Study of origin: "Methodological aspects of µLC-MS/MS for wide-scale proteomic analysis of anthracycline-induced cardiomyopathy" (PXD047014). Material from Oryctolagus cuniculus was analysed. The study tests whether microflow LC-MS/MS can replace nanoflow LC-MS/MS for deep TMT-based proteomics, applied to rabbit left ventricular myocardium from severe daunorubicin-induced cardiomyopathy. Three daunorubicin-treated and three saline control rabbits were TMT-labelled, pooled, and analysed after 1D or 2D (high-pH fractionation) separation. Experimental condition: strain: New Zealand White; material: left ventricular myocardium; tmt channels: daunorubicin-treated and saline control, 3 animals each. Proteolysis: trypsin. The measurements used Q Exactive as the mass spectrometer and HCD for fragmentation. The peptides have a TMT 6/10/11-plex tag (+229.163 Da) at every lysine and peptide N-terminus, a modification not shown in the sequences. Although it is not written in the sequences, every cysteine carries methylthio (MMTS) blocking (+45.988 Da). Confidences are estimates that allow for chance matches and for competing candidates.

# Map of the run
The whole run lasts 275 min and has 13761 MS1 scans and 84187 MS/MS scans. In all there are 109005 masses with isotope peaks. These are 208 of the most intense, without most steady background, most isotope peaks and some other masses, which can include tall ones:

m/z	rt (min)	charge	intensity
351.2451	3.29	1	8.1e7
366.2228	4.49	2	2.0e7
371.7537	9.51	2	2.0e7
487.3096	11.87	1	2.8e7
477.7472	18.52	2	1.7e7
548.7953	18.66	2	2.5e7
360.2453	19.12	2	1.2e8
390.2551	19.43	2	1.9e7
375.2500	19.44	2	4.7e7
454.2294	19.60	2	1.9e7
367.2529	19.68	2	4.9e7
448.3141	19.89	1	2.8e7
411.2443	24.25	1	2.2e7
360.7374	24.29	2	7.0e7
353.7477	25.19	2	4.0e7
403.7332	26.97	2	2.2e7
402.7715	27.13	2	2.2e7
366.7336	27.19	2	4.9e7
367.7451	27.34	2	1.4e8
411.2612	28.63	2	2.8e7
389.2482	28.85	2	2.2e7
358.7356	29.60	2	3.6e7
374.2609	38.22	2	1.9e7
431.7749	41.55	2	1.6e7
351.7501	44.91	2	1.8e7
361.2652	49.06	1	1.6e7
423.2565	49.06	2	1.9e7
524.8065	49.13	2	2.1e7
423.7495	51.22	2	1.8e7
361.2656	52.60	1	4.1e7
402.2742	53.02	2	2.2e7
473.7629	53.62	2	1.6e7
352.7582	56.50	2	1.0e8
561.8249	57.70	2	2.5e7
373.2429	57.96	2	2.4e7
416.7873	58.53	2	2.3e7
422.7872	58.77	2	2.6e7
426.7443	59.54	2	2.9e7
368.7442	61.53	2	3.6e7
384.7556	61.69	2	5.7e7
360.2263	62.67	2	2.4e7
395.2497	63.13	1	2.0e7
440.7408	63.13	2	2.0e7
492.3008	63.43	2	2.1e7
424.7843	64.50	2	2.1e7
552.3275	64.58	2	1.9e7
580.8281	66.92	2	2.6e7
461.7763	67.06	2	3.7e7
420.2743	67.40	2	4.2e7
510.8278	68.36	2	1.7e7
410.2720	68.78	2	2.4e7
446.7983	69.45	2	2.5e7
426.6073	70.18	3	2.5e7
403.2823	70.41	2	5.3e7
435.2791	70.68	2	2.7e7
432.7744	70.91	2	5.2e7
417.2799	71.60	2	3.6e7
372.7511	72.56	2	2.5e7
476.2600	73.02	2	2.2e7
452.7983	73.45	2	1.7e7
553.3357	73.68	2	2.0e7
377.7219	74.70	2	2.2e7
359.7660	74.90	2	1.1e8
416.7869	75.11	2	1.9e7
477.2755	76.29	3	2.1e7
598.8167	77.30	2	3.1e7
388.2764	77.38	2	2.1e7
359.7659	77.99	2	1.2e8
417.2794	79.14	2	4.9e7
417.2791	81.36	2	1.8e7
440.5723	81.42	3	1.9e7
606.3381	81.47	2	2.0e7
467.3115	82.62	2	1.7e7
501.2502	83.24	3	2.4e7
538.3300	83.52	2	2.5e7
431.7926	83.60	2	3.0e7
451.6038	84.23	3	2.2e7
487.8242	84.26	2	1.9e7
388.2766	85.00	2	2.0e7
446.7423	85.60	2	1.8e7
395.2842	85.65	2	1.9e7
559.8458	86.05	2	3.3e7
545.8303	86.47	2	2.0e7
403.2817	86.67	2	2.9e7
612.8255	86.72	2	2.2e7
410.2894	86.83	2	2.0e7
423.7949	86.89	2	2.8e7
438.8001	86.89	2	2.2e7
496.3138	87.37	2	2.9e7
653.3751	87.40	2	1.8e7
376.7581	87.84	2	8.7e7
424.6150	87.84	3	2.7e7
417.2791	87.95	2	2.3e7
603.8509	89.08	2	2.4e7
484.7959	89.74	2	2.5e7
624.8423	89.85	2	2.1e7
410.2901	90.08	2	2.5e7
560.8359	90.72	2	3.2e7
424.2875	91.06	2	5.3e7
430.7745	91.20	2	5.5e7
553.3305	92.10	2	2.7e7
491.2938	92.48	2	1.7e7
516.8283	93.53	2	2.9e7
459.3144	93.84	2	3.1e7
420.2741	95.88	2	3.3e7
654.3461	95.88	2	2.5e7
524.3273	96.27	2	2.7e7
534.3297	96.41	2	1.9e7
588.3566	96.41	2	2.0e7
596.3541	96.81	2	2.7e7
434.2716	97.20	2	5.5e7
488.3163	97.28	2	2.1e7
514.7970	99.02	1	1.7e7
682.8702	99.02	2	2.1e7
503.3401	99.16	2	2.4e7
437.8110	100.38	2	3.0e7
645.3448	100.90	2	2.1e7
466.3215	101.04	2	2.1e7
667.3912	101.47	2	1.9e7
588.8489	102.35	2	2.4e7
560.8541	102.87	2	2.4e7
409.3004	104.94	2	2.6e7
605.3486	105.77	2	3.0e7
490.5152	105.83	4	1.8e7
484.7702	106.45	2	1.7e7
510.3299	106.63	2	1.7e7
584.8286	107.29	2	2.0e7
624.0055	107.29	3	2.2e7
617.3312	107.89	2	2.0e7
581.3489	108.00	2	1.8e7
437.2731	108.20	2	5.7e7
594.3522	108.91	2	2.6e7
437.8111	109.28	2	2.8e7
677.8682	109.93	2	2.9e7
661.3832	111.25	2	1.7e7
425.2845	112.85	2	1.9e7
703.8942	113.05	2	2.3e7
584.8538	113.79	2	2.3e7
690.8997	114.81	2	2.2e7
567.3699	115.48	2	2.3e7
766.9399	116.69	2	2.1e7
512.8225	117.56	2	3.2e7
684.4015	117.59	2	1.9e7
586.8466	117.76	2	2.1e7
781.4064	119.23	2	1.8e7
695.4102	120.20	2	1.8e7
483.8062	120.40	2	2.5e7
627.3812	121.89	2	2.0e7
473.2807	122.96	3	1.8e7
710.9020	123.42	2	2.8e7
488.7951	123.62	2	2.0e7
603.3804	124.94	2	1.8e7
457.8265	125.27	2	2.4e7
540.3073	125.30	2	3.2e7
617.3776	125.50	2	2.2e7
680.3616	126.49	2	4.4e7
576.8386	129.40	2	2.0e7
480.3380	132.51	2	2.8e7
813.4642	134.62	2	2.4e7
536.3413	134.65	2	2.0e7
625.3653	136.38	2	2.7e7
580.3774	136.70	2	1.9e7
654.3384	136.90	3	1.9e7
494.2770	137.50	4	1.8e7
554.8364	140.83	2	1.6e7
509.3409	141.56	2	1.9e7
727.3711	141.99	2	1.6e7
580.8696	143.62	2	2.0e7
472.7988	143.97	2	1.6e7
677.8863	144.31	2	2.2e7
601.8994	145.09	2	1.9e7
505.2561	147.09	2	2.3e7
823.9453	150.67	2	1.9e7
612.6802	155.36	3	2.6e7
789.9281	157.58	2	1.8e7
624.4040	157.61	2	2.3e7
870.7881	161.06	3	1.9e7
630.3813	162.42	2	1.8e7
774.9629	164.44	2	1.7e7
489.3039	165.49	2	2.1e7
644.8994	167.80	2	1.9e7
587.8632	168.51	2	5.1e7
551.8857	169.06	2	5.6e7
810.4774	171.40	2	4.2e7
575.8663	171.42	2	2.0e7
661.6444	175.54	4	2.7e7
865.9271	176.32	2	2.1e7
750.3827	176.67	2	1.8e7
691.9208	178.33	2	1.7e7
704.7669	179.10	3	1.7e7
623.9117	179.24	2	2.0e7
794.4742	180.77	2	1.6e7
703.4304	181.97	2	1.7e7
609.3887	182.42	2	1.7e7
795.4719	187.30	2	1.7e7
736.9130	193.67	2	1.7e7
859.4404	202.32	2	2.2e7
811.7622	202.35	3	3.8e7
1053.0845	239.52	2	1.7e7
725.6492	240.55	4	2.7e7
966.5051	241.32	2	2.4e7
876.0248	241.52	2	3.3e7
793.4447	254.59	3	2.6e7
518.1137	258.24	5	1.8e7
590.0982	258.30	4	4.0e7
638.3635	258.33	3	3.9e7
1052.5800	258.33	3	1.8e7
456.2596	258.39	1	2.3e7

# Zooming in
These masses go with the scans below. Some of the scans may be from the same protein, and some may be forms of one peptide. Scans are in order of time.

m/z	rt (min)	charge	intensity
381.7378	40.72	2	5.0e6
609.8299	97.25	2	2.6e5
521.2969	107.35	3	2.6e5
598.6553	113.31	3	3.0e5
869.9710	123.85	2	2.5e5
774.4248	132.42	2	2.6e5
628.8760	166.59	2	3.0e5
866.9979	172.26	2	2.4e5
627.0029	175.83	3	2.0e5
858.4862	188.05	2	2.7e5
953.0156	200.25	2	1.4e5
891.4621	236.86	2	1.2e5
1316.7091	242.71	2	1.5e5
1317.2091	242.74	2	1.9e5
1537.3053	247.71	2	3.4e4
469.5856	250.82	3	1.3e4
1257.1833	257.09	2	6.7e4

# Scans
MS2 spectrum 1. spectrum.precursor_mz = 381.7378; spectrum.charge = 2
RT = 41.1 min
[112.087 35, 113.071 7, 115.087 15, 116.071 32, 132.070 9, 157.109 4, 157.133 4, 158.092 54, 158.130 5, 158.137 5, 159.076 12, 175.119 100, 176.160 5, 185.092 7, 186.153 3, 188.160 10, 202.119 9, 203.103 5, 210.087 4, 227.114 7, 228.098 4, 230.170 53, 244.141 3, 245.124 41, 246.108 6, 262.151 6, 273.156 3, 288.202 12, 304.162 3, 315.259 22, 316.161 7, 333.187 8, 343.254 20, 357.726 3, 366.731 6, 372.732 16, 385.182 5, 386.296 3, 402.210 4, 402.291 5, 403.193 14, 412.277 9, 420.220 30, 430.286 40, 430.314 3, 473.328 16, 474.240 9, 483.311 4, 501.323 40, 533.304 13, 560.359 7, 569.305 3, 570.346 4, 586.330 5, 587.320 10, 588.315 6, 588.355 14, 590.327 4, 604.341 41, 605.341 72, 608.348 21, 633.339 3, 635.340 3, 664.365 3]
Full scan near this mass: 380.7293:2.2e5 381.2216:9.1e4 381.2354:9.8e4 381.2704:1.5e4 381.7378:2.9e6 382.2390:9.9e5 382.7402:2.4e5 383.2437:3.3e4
Annotation: -
Likeliest peptide: unknown

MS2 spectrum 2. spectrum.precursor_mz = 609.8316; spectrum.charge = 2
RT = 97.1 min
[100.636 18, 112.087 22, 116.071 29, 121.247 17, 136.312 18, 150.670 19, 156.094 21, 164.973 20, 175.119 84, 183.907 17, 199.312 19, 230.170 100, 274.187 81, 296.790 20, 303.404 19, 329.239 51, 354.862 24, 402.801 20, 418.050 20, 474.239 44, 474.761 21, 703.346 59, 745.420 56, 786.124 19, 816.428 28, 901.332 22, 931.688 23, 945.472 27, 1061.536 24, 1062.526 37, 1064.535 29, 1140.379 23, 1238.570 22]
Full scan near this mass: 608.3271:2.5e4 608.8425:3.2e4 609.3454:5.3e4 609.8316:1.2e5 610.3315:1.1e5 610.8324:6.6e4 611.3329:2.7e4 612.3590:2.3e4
Annotation:
- imm. R-NH3, 112.087
- y1+, 175.119
- intact tag, 230.170
- y2+, 274.187
- b2+, 474.239
- b5+, 703.346
- y7+, 745.420
- b6+, 816.428
- b7+, 945.472
Likeliest peptide: EDTAGLEVR
Confidence: 0.99
Source protein: Alpha-1-B glycoprotein (A1BG, G1SYM4)

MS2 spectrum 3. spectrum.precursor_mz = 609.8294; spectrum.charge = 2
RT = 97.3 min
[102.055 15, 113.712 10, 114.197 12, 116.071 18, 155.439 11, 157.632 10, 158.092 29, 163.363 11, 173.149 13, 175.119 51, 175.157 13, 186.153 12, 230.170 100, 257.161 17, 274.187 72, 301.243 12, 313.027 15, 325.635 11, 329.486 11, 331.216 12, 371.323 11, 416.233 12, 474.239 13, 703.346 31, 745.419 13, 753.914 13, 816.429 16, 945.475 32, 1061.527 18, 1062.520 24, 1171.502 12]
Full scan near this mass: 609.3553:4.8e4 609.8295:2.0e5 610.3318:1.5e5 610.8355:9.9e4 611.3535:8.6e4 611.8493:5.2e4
Same precursor as scan 2 and at about the same time. Recurring here: that scan's b2+, b5+, b6+, b7+, y1+, y2+ and y7+.
Annotation:
- imm. E, 102.055
- y1-NH3+, 158.092
- y1+, 175.119
- intact tag, 230.170
- y2-NH3+, 257.161
- y2+, 274.187
- a1+, 331.216
- b2+, 474.239
- b5+, 703.346
- y7+, 745.419
- b6+, 816.429
- b7+, 945.475
Likeliest peptide: EDTAGLEVR
Confidence: 0.98
Source protein: Alpha-1-B glycoprotein (A1BG, G1SYM4)

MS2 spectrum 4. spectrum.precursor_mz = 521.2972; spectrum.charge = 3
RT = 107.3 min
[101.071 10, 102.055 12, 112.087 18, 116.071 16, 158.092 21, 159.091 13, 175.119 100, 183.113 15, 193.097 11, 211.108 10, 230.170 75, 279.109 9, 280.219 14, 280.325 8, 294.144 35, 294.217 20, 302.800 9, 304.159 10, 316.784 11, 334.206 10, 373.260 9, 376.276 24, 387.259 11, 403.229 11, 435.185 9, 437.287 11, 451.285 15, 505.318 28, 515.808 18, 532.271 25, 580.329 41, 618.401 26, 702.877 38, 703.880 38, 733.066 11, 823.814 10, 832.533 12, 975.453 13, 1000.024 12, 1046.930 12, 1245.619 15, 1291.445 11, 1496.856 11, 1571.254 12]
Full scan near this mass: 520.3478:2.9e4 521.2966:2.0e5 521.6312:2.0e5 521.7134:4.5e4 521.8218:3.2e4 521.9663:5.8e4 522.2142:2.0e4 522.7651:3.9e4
Annotation:
- imm. Q, 101.071
- imm. E, 102.055
- imm. R-NH3, 112.087
- y1-NH3+, 158.092
- imm. W, 159.091
- y1+, 175.119
- intact tag, 230.170
- b1++, 294.217
- y2+, 304.159
- b2++, 387.259
- y3+, 403.229
- b3++, 451.285
- b4++, 515.808
- y4+, 532.271
- b5++, 580.329
- y7+, 975.453
Likeliest peptide: KWQEEVER
Confidence: 0.99
Source protein: Apolipoprotein A-I (APOA1, P09809)

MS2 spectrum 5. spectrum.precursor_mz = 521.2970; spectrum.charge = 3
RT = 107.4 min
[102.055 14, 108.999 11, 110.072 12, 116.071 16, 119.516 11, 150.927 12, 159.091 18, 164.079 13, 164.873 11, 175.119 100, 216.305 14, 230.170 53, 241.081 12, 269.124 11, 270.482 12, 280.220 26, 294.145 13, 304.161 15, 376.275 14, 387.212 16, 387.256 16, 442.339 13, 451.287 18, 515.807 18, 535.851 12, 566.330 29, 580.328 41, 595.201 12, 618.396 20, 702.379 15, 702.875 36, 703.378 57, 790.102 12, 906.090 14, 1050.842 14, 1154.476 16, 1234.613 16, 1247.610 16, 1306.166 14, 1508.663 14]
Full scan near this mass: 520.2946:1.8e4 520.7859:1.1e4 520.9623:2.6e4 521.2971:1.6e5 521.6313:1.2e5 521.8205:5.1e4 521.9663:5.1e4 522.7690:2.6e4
Same precursor as scan 4 and at about the same time. The peaks in common include that scan's b2++, b3++, b4++, b5++, y1+ and y2+.
Annotation:
- imm. E, 102.055
- imm. W, 159.091
- y1+, 175.119
- intact tag, 230.170
- y2+, 304.161
- b2++, 387.256
- b3++, 451.287
- b4++, 515.807
- b5++, 580.328
Likeliest peptide: KWQEEVER
Confidence: 0.99
Source protein: Apolipoprotein A-I (APOA1, P09809)

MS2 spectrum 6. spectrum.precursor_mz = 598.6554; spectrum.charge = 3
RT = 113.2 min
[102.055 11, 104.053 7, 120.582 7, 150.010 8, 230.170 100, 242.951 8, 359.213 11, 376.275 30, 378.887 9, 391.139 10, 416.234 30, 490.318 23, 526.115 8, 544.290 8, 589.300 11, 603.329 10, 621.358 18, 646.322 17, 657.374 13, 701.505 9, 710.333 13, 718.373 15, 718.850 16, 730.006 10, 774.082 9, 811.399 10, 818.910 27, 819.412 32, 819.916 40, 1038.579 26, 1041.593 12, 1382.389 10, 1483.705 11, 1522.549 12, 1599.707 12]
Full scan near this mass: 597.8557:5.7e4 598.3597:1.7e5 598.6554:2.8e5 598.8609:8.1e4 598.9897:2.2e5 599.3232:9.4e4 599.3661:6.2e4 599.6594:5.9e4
Annotation:
- imm. E, 102.055
- imm. M, 104.053
- intact tag, 230.170
- b1+, 359.213
- y1+, 376.275
- y2+, 490.318
- b3+, 589.300
- y8++, 603.329
- y3+, 621.358
- b4+, 646.322
- y10++, 718.373
Likeliest peptide: ETEGLREEMNK
Confidence: 0.99
Source protein: Apolipoprotein A-I (APOA1, P09809)

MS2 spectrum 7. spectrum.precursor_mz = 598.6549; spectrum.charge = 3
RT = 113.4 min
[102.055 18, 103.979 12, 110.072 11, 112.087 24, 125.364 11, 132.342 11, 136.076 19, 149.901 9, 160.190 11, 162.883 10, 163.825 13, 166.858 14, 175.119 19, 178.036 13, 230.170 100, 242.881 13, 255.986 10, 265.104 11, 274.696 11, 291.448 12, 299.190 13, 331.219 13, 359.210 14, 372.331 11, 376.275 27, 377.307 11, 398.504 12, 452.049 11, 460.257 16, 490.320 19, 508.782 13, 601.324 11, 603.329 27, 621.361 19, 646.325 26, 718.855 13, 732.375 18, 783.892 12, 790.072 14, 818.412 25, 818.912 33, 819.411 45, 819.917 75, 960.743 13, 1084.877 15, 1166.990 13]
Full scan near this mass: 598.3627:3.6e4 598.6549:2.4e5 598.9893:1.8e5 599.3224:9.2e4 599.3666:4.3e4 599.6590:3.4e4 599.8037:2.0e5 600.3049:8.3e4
Same precursor as scan 6 and at about the same time. Shared peaks include scan 6's b1+, b4+, y1+, y2+, y3+ and y8++.
Annotation:
- imm. E, 102.055
- imm. R-NH3, 112.087
- intact tag, 230.170
- a1+, 331.219
- b1+, 359.210
- y1+, 376.275
- b2+, 460.257
- y2+, 490.320
- y8++, 603.329
- y3+, 621.361
- b4+, 646.325
Likeliest peptide: ETEGLREEMNK
Confidence: 0.99
Source protein: Apolipoprotein A-I (APOA1, P09809)

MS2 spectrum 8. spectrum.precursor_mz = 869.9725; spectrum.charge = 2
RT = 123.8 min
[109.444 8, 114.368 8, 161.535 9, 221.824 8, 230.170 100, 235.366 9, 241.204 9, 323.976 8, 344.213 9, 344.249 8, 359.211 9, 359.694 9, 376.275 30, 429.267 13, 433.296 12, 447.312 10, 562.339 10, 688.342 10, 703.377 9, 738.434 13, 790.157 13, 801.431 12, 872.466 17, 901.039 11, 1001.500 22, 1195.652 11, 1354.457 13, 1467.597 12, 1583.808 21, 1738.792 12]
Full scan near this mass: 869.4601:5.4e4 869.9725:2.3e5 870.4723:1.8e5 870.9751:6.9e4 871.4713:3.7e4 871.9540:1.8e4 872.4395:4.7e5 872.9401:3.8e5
Annotation:
- intact tag, 230.170
- b1+, 359.211
- y1+, 376.275
- y2+, 447.312
- b6+, 688.342
- y4+, 738.434
- b7+, 801.431
- b8+, 872.466
- b9+, 1001.500
Likeliest peptide: EGGGASLAEYQAK
Confidence: 0.99
Source protein: Apolipoprotein A-I (APOA1, P09809)

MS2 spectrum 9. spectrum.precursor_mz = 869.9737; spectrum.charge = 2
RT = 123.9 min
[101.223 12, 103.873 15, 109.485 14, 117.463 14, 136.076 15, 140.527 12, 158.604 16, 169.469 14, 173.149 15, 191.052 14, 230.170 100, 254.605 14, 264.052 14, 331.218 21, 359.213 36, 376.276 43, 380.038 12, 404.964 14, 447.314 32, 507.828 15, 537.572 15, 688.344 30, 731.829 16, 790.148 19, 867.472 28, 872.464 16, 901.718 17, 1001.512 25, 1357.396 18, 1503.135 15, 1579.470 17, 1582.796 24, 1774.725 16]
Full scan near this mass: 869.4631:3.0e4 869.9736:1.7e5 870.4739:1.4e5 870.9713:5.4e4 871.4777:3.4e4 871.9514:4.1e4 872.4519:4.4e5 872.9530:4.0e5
Same precursor as scan 8 and at about the same time. Shared peaks include that scan's b1+, b6+, b8+, b9+, y1+ and y2+.
Annotation:
- imm. Y, 136.076
- intact tag, 230.170
- a1+, 331.218
- b1+, 359.213
- y1+, 376.276
- y2+, 447.314
- b6+, 688.344
- y5+, 867.472
- b8+, 872.464
- b9+, 1001.512
Likeliest peptide: EGGGASLAEYQAK
Confidence: 0.99
Source protein: Apolipoprotein A-I (APOA1, P09809)

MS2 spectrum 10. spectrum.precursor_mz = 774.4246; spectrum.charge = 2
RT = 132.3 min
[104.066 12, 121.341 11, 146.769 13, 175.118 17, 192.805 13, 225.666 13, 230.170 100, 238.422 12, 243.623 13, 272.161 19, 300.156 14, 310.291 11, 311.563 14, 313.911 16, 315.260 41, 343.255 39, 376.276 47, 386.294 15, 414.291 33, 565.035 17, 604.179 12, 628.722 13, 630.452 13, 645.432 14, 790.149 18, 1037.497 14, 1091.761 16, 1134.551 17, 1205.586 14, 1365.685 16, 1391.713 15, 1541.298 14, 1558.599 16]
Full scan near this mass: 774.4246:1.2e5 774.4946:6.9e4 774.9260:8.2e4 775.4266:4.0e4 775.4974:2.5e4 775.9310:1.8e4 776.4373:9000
Annotation:
- y1+, 175.118
- intact tag, 230.170
- a1+, 315.260
- b1+, 343.255
- a2+, 386.294
- b2+, 414.291
- y8+, 1037.497
- y9+, 1134.551
- y10+, 1205.586
Likeliest peptide: LAPYSNELQQR
Confidence: 0.90
Source protein: Apolipoprotein A-I (APOA1, P09809)

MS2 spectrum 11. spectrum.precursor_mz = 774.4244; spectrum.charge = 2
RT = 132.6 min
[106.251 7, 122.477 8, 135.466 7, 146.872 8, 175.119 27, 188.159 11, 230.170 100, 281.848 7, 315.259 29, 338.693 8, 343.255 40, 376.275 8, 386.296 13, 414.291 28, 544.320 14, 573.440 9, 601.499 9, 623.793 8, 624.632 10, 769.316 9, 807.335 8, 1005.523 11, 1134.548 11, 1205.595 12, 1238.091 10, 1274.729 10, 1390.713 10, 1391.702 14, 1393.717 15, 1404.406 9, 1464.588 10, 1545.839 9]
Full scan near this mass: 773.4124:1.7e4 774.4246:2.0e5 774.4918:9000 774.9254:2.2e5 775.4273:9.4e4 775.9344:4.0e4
The same precursor as scan 10 and at about the same time. Recurring here: scan 10's b1+, b2+, y1+, y9+ and y10+.
Annotation:
- y1+, 175.119
- intact tag, 230.170
- a1+, 315.259
- b1+, 343.255
- a2+, 386.296
- b2+, 414.291
- y4+, 544.320
- y9+, 1134.548
- y10+, 1205.595
Likeliest peptide: LAPYSNELQQR
Confidence: 0.90
Source protein: Apolipoprotein A-I (APOA1, P09809)

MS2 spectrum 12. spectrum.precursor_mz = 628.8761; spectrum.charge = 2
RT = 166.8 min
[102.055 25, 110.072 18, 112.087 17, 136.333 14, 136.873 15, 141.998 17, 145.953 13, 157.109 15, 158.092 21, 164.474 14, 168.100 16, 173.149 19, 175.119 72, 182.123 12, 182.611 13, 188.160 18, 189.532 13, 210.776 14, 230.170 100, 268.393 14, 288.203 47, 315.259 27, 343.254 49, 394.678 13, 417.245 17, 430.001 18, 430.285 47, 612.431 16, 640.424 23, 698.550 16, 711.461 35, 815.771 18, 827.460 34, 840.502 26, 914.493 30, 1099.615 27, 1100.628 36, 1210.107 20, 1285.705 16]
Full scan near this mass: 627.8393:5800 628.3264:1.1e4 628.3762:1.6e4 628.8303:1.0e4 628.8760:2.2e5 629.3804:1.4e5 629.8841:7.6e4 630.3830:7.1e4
Annotation:
- imm. E, 102.055
- imm. R-NH3, 112.087
- y1-H2O+, 157.109
- y1-NH3+, 158.092
- y1+, 175.119
- intact tag, 230.170
- y2+, 288.203
- a1+, 315.259
- b1+, 343.254
- y3+, 417.245
- b2+, 430.285
- a4+, 612.431
- b4+, 640.424
- b5+, 711.461
- y7+, 827.460
- b6+, 840.502
- y8+, 914.493
Likeliest peptide: LSPLAEELR
Confidence: 0.99
Source protein: Apolipoprotein A-I (APOA1, P09809)

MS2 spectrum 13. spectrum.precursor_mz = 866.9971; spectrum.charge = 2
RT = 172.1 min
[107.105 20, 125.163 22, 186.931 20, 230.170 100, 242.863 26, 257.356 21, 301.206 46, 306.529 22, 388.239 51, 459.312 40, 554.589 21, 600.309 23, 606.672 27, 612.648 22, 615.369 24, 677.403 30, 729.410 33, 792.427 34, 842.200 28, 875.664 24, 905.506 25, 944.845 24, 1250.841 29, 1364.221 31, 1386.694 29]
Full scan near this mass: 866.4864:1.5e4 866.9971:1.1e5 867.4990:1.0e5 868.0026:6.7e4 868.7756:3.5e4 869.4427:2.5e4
Annotation:
- intact tag, 230.170
- b1+, 301.206
- b2+, 388.239
- a3+, 459.312
- b4+, 615.369
- y4+, 677.403
- b5+, 729.410
- y5+, 792.427
- y6+, 905.506
Likeliest peptide: ASVQNVLDEATK
Confidence: 0.99
Source protein: Apolipoprotein A-I (APOA1, P09809)

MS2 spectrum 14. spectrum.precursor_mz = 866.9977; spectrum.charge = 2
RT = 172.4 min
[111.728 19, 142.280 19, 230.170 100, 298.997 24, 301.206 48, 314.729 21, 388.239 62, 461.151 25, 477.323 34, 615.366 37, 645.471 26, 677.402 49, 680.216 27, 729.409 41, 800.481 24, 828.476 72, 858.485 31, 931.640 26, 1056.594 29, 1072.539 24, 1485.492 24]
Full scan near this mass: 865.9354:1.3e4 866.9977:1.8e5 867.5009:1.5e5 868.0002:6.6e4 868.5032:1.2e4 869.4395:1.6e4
The same precursor as scan 13 and at about the same time. Recurring here: that scan's b1+, b2+, b4+, b5+ and y4+.
Annotation:
- intact tag, 230.170
- b1+, 301.206
- b2+, 388.239
- y2+, 477.323
- b4+, 615.366
- y4+, 677.402
- b5+, 729.409
- a6+, 800.481
- b6+, 828.476
- p-NH3++, 858.485
- b8+, 1056.594
Likeliest peptide: ASVQNVLDEATK
Confidence: 0.99
Source protein: Apolipoprotein A-I (APOA1, P09809)

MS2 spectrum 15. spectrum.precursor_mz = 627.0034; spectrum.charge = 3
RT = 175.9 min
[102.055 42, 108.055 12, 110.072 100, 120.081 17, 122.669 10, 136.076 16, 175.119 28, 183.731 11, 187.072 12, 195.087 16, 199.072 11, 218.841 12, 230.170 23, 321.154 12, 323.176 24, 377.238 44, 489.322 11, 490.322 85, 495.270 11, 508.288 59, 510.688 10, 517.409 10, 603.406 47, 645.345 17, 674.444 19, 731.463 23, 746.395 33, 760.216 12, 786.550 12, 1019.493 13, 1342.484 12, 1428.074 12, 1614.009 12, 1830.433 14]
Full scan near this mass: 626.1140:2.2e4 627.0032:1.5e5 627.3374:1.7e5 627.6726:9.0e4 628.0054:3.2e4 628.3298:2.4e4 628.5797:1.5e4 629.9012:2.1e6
Annotation:
- imm. E, 102.055
- imm. H, 110.072
- imm. F, 120.081
- imm. Y, 136.076
- y1+, 175.119
- int(GE), 187.072
- int(HG), 195.087
- intact tag, 230.170
- y2-NH3+, 321.154
- y5++, 323.176
- b1+, 377.238
- b2+, 490.322
- y4+, 508.288
- b3+, 603.406
- y5+, 645.345
- b4+, 674.444
- b5+, 731.463
- y6+, 746.395
- y9+, 1019.493
Likeliest peptide: FLLAGETGDTHGLYR
Confidence: 0.99
Source protein: Alpha-1-B glycoprotein (A1BG, G1SYM4)

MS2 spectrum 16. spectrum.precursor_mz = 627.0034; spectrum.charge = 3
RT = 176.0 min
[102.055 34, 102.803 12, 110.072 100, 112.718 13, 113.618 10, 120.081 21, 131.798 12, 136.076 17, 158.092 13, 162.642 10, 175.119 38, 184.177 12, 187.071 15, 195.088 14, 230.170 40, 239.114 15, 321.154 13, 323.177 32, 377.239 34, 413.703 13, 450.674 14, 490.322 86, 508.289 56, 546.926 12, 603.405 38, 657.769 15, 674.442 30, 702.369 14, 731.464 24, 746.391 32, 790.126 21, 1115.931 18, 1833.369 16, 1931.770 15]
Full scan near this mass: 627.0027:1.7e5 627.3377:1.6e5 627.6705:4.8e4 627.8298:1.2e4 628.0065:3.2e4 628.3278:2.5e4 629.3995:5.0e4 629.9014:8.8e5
Same precursor as scan 15 and at about the same time. Shared peaks include that scan's b2+, b3+, b4+, b5+, y1+, y4+, y5++ and y6+.
Annotation:
- imm. E, 102.055
- imm. H, 110.072
- imm. F, 120.081
- imm. Y, 136.076
- y1-NH3+, 158.092
- y1+, 175.119
- int(GE), 187.071
- int(HG), 195.088
- intact tag, 230.170
- int(TH), 239.114
- y2-NH3+, 321.154
- y5++, 323.177
- b1+, 377.239
- b2+, 490.322
- y4+, 508.289
- b3+, 603.405
- b4+, 674.442
- b5+, 731.464
- y6+, 746.391
Likeliest peptide: FLLAGETGDTHGLYR
Confidence: 0.99
Source protein: Alpha-1-B glycoprotein (A1BG, G1SYM4)

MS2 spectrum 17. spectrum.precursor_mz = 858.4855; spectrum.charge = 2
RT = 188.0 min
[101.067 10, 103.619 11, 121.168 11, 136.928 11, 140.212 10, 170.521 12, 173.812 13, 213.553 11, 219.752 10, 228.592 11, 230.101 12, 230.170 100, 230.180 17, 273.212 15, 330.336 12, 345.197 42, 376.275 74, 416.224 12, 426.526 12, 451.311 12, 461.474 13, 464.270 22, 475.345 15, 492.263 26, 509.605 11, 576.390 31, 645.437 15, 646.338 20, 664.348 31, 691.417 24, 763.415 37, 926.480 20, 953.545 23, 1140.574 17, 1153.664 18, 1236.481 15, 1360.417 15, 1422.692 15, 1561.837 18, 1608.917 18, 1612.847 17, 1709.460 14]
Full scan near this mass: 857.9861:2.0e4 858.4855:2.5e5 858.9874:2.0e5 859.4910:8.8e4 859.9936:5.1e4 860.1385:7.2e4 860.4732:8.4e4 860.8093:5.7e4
Annotation:
- intact tag, 230.170
- b1+, 345.197
- y1+, 376.275
- a2+, 464.270
- y2+, 475.345
- b2+, 492.263
- y3+, 576.390
- b4-H2O+, 646.338
- b4+, 664.348
- y4+, 691.417
- b5+, 763.415
- b6+, 926.480
- y6+, 953.545
- b8+, 1140.574
- y8+, 1153.664
Likeliest peptide: DFATVYVDTVK
Confidence: 0.99
Source protein: Apolipoprotein A-I (APOA1, P09809)

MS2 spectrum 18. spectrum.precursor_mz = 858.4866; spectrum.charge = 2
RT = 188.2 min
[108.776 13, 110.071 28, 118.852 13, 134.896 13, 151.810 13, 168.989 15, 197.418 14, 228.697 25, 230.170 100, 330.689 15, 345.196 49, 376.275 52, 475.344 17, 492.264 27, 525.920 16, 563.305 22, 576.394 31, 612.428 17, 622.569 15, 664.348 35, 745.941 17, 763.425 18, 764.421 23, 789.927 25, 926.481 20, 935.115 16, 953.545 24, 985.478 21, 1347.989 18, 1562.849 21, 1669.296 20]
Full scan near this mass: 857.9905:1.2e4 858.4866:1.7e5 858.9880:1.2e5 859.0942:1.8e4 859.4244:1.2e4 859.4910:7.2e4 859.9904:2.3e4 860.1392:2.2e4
Same precursor as scan 17 and at about the same time. The peaks in common include that scan's b2+, b4+, b5+, b6+, y1+, y2+, y3+ and y6+.
Annotation:
- intact tag, 230.170
- b1+, 345.196
- y1+, 376.275
- y2+, 475.344
- b2+, 492.264
- b3+, 563.305
- y3+, 576.394
- b4+, 664.348
- b5+, 763.425
- b6+, 926.481
- y6+, 953.545
Likeliest peptide: DFATVYVDTVK
Confidence: 0.99
Source protein: Apolipoprotein A-I (APOA1, P09809)

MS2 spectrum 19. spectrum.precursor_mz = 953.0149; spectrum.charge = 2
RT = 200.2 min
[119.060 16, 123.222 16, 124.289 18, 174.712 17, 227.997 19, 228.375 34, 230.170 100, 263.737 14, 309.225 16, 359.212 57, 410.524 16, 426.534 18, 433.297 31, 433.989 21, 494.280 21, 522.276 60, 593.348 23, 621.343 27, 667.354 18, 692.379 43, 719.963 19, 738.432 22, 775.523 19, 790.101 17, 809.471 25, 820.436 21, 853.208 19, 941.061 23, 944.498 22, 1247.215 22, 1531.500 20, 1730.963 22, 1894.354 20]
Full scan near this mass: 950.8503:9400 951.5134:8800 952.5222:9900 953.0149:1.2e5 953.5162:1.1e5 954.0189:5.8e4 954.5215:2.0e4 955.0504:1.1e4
Annotation:
- intact tag, 230.170
- b1+, 359.212
- y2+, 433.297
- a2+, 494.280
- b2+, 522.276
- a3+, 593.348
- b3+, 621.343
- b4+, 692.379
- y5+, 738.432
- y6+, 809.471
- b5+, 820.436
- p-NH3++, 944.498
Likeliest peptide: EYVAQFEASAFGK
Confidence: 0.99
Source protein: Apolipoprotein A-I (APOA1, P09809)

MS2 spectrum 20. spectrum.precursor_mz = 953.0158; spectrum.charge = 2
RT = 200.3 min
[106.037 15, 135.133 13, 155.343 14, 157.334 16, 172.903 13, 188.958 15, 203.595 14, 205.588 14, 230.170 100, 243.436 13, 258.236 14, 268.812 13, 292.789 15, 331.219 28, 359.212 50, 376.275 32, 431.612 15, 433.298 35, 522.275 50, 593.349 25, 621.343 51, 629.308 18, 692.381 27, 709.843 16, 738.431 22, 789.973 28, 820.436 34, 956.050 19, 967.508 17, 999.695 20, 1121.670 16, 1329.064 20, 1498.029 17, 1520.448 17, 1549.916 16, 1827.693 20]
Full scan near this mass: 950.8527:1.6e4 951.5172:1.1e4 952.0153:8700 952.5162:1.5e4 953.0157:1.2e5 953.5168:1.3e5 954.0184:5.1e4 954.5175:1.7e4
Same precursor as scan 19 and at about the same time. Shared peaks include that scan's b1+, b2+, b3+, b4+, b5+, y2+ and y5+.
Annotation:
- intact tag, 230.170
- a1+, 331.219
- b1+, 359.212
- y1+, 376.275
- y2+, 433.298
- b2+, 522.275
- a3+, 593.349
- b3+, 621.343
- b4+, 692.381
- y5+, 738.431
- b5+, 820.436
- b6+, 967.508
Likeliest peptide: EYVAQFEASAFGK
Confidence: 0.99
Source protein: Apolipoprotein A-I (APOA1, P09809)

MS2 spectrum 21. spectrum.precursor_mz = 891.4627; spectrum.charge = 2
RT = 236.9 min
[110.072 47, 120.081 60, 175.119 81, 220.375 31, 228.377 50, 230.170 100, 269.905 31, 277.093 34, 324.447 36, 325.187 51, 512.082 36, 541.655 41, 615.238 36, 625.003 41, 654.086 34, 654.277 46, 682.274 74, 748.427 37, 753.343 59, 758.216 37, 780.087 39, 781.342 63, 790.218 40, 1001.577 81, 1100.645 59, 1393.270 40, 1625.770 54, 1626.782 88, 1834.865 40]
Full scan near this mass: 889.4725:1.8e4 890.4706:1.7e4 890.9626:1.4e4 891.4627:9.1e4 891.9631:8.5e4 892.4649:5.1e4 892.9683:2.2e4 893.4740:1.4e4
Annotation:
- imm. F, 120.081
- y1+, 175.119
- intact tag, 230.170
- int(PGVA), 325.187
- a4+, 654.277
- b4+, 682.274
- a5+, 753.343
- b5+, 781.342
- y9+, 1001.577
- y10+, 1100.645
Likeliest peptide: CESSVPGVAFELLR
Confidence: 0.90
Source protein: Alpha-1-B glycoprotein (A1BG, G1SYM4)

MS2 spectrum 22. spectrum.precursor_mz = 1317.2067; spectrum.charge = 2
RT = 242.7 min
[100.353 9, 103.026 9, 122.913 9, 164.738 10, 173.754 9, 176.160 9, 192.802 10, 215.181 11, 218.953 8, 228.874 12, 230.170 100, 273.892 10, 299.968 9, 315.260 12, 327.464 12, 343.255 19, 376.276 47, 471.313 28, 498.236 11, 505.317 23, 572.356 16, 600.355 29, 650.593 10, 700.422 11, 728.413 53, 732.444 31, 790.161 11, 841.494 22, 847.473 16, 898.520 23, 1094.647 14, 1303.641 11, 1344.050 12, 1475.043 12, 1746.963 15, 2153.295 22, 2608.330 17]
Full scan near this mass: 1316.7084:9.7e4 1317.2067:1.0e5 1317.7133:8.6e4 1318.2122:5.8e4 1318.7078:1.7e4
Annotation:
- intact tag, 230.170
- a1+, 315.260
- b1+, 343.255
- y1+, 376.276
- b2+, 471.313
- y2+, 505.317
- a3+, 572.356
- b3+, 600.355
- a4+, 700.422
- b4+, 728.413
- y4+, 732.444
- b5+, 841.494
- y5+, 847.473
- b6+, 898.520
- b8+, 1094.647
Likeliest peptide: LQEQLGPVTQEFWDNLEK picked at isotope +1
Confidence: 0.98
Source protein: Apolipoprotein A-I (APOA1, P09809)

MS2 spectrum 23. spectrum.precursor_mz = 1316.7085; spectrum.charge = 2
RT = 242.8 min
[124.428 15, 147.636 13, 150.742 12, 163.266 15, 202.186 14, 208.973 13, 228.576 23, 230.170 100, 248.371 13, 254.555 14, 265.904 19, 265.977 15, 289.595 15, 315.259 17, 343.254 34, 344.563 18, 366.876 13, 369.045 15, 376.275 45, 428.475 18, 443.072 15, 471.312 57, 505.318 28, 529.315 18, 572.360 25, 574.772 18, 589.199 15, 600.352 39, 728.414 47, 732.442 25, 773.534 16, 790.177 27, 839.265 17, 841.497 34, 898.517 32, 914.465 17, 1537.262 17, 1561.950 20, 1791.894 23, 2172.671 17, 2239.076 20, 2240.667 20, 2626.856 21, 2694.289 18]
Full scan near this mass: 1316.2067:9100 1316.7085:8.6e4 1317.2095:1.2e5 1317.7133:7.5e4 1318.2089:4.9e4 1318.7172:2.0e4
Annotation:
- intact tag, 230.170
- a1+, 315.259
- b1+, 343.254
- y1+, 376.275
- b2+, 471.312
- y2+, 505.318
- a3+, 572.360
- b3+, 600.352
- b4+, 728.414
- y4+, 732.442
- b5+, 841.497
- b6+, 898.517
- y13+, 1791.894
Likeliest peptide: LQEQLGPVTQEFWDNLEK
Confidence: 0.99
Source protein: Apolipoprotein A-I (APOA1, P09809)

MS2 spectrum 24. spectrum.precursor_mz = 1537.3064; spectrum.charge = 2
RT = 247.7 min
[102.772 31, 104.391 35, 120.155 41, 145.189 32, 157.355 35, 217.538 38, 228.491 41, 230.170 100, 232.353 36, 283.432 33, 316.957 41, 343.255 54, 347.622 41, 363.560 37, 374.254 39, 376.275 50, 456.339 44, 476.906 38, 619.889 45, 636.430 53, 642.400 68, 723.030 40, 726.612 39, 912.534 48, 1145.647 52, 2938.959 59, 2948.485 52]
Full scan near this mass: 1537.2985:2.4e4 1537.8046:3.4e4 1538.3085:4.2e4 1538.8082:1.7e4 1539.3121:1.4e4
Annotation:
- intact tag, 230.170
- b1+, 343.255
- y1+, 376.275
- b2+, 456.339
- y3+, 636.430
- b4+, 642.400
- y5+, 912.534
- b9+, 1145.647
Likeliest peptide: LLADSTTLTCQAQVPTQDFELFK
Confidence: 0.90
Source protein: Alpha-1-B glycoprotein (A1BG, G1SYM4)

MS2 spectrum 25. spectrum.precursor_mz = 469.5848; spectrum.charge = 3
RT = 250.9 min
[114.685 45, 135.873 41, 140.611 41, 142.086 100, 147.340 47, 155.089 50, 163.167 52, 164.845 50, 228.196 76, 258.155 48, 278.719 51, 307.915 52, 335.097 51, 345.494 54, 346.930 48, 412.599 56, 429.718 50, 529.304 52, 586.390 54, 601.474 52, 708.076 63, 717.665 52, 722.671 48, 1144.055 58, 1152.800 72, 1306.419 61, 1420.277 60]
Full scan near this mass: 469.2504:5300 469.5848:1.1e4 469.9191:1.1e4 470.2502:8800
Annotation: -
Likeliest peptide: unassigned

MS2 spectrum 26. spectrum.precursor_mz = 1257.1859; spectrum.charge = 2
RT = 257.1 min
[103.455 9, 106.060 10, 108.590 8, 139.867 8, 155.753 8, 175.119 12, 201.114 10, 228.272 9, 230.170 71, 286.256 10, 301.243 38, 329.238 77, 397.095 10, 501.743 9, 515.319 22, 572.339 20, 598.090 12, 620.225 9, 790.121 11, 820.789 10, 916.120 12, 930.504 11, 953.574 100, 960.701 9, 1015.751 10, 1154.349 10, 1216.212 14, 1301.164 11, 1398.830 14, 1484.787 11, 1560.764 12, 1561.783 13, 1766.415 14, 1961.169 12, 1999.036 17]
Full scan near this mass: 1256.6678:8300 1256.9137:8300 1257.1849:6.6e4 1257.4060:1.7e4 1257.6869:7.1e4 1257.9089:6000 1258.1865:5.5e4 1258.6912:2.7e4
Annotation:
- y1+, 175.119
- intact tag, 230.170
- a1+, 301.243
- b1+, 329.238
- b2+, 515.319
- b3+, 572.339
- b7+, 930.504
- y9+, 953.574
- y14+, 1484.787
- b17+, 1999.036
Likeliest peptide: VWGPGGFVSELSDPVELLVAGR
Confidence: 0.90
Source protein: Alpha-1-B glycoprotein (A1BG, G1SYM4)

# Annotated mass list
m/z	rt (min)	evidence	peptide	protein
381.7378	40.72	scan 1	unlabelled	-
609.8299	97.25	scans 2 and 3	EDTAGLEVR	A1BG
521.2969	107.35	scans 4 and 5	KWQEEVER	APOA1
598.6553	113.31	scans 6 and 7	ETEGLREEMNK	APOA1
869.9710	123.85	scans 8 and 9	EGGGASLAEYQAK	APOA1
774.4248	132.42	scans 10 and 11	LAPYSNELQQR	APOA1
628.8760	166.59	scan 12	LSPLAEELR	APOA1
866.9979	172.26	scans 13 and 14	ASVQNVLDEATK	APOA1
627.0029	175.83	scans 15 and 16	FLLAGETGDTHGLYR	A1BG
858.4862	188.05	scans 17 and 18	DFATVYVDTVK	APOA1
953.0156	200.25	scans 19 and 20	EYVAQFEASAFGK	APOA1
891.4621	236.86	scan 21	CESSVPGVAFELLR	A1BG
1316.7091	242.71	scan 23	LQEQLGPVTQEFWDNLEK	APOA1
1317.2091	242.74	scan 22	LQEQLGPVTQEFWDNLEK picked at isotope +1	APOA1
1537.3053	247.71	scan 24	LLADSTTLTCQAQVPTQDFELFK	A1BG
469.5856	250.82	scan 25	unlabelled	-
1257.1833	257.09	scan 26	VWGPGGFVSELSDPVELLVAGR	A1BG

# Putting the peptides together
- Scans 2, 3, 15, 16, 21, 24 and 26: 5 peptides of Alpha-1-B glycoprotein (A1BG, G1SYM4). These scans cover residues 55-77, 96-110, 362-370, 446-459 and 497-518 of its 518 residues.
- Scans 4, 5, 6, 7, 8, 9, 10, 11, 12, 13, 14, 17, 18, 19, 20, 22 and 23: 9 peptides of Apolipoprotein A-I (APOA1, P09809). These scans cover residues 36-46, 51-63, 83-111, 130-137, 164-172, 186-196, 206-218 and 250-261 of its 266 residues.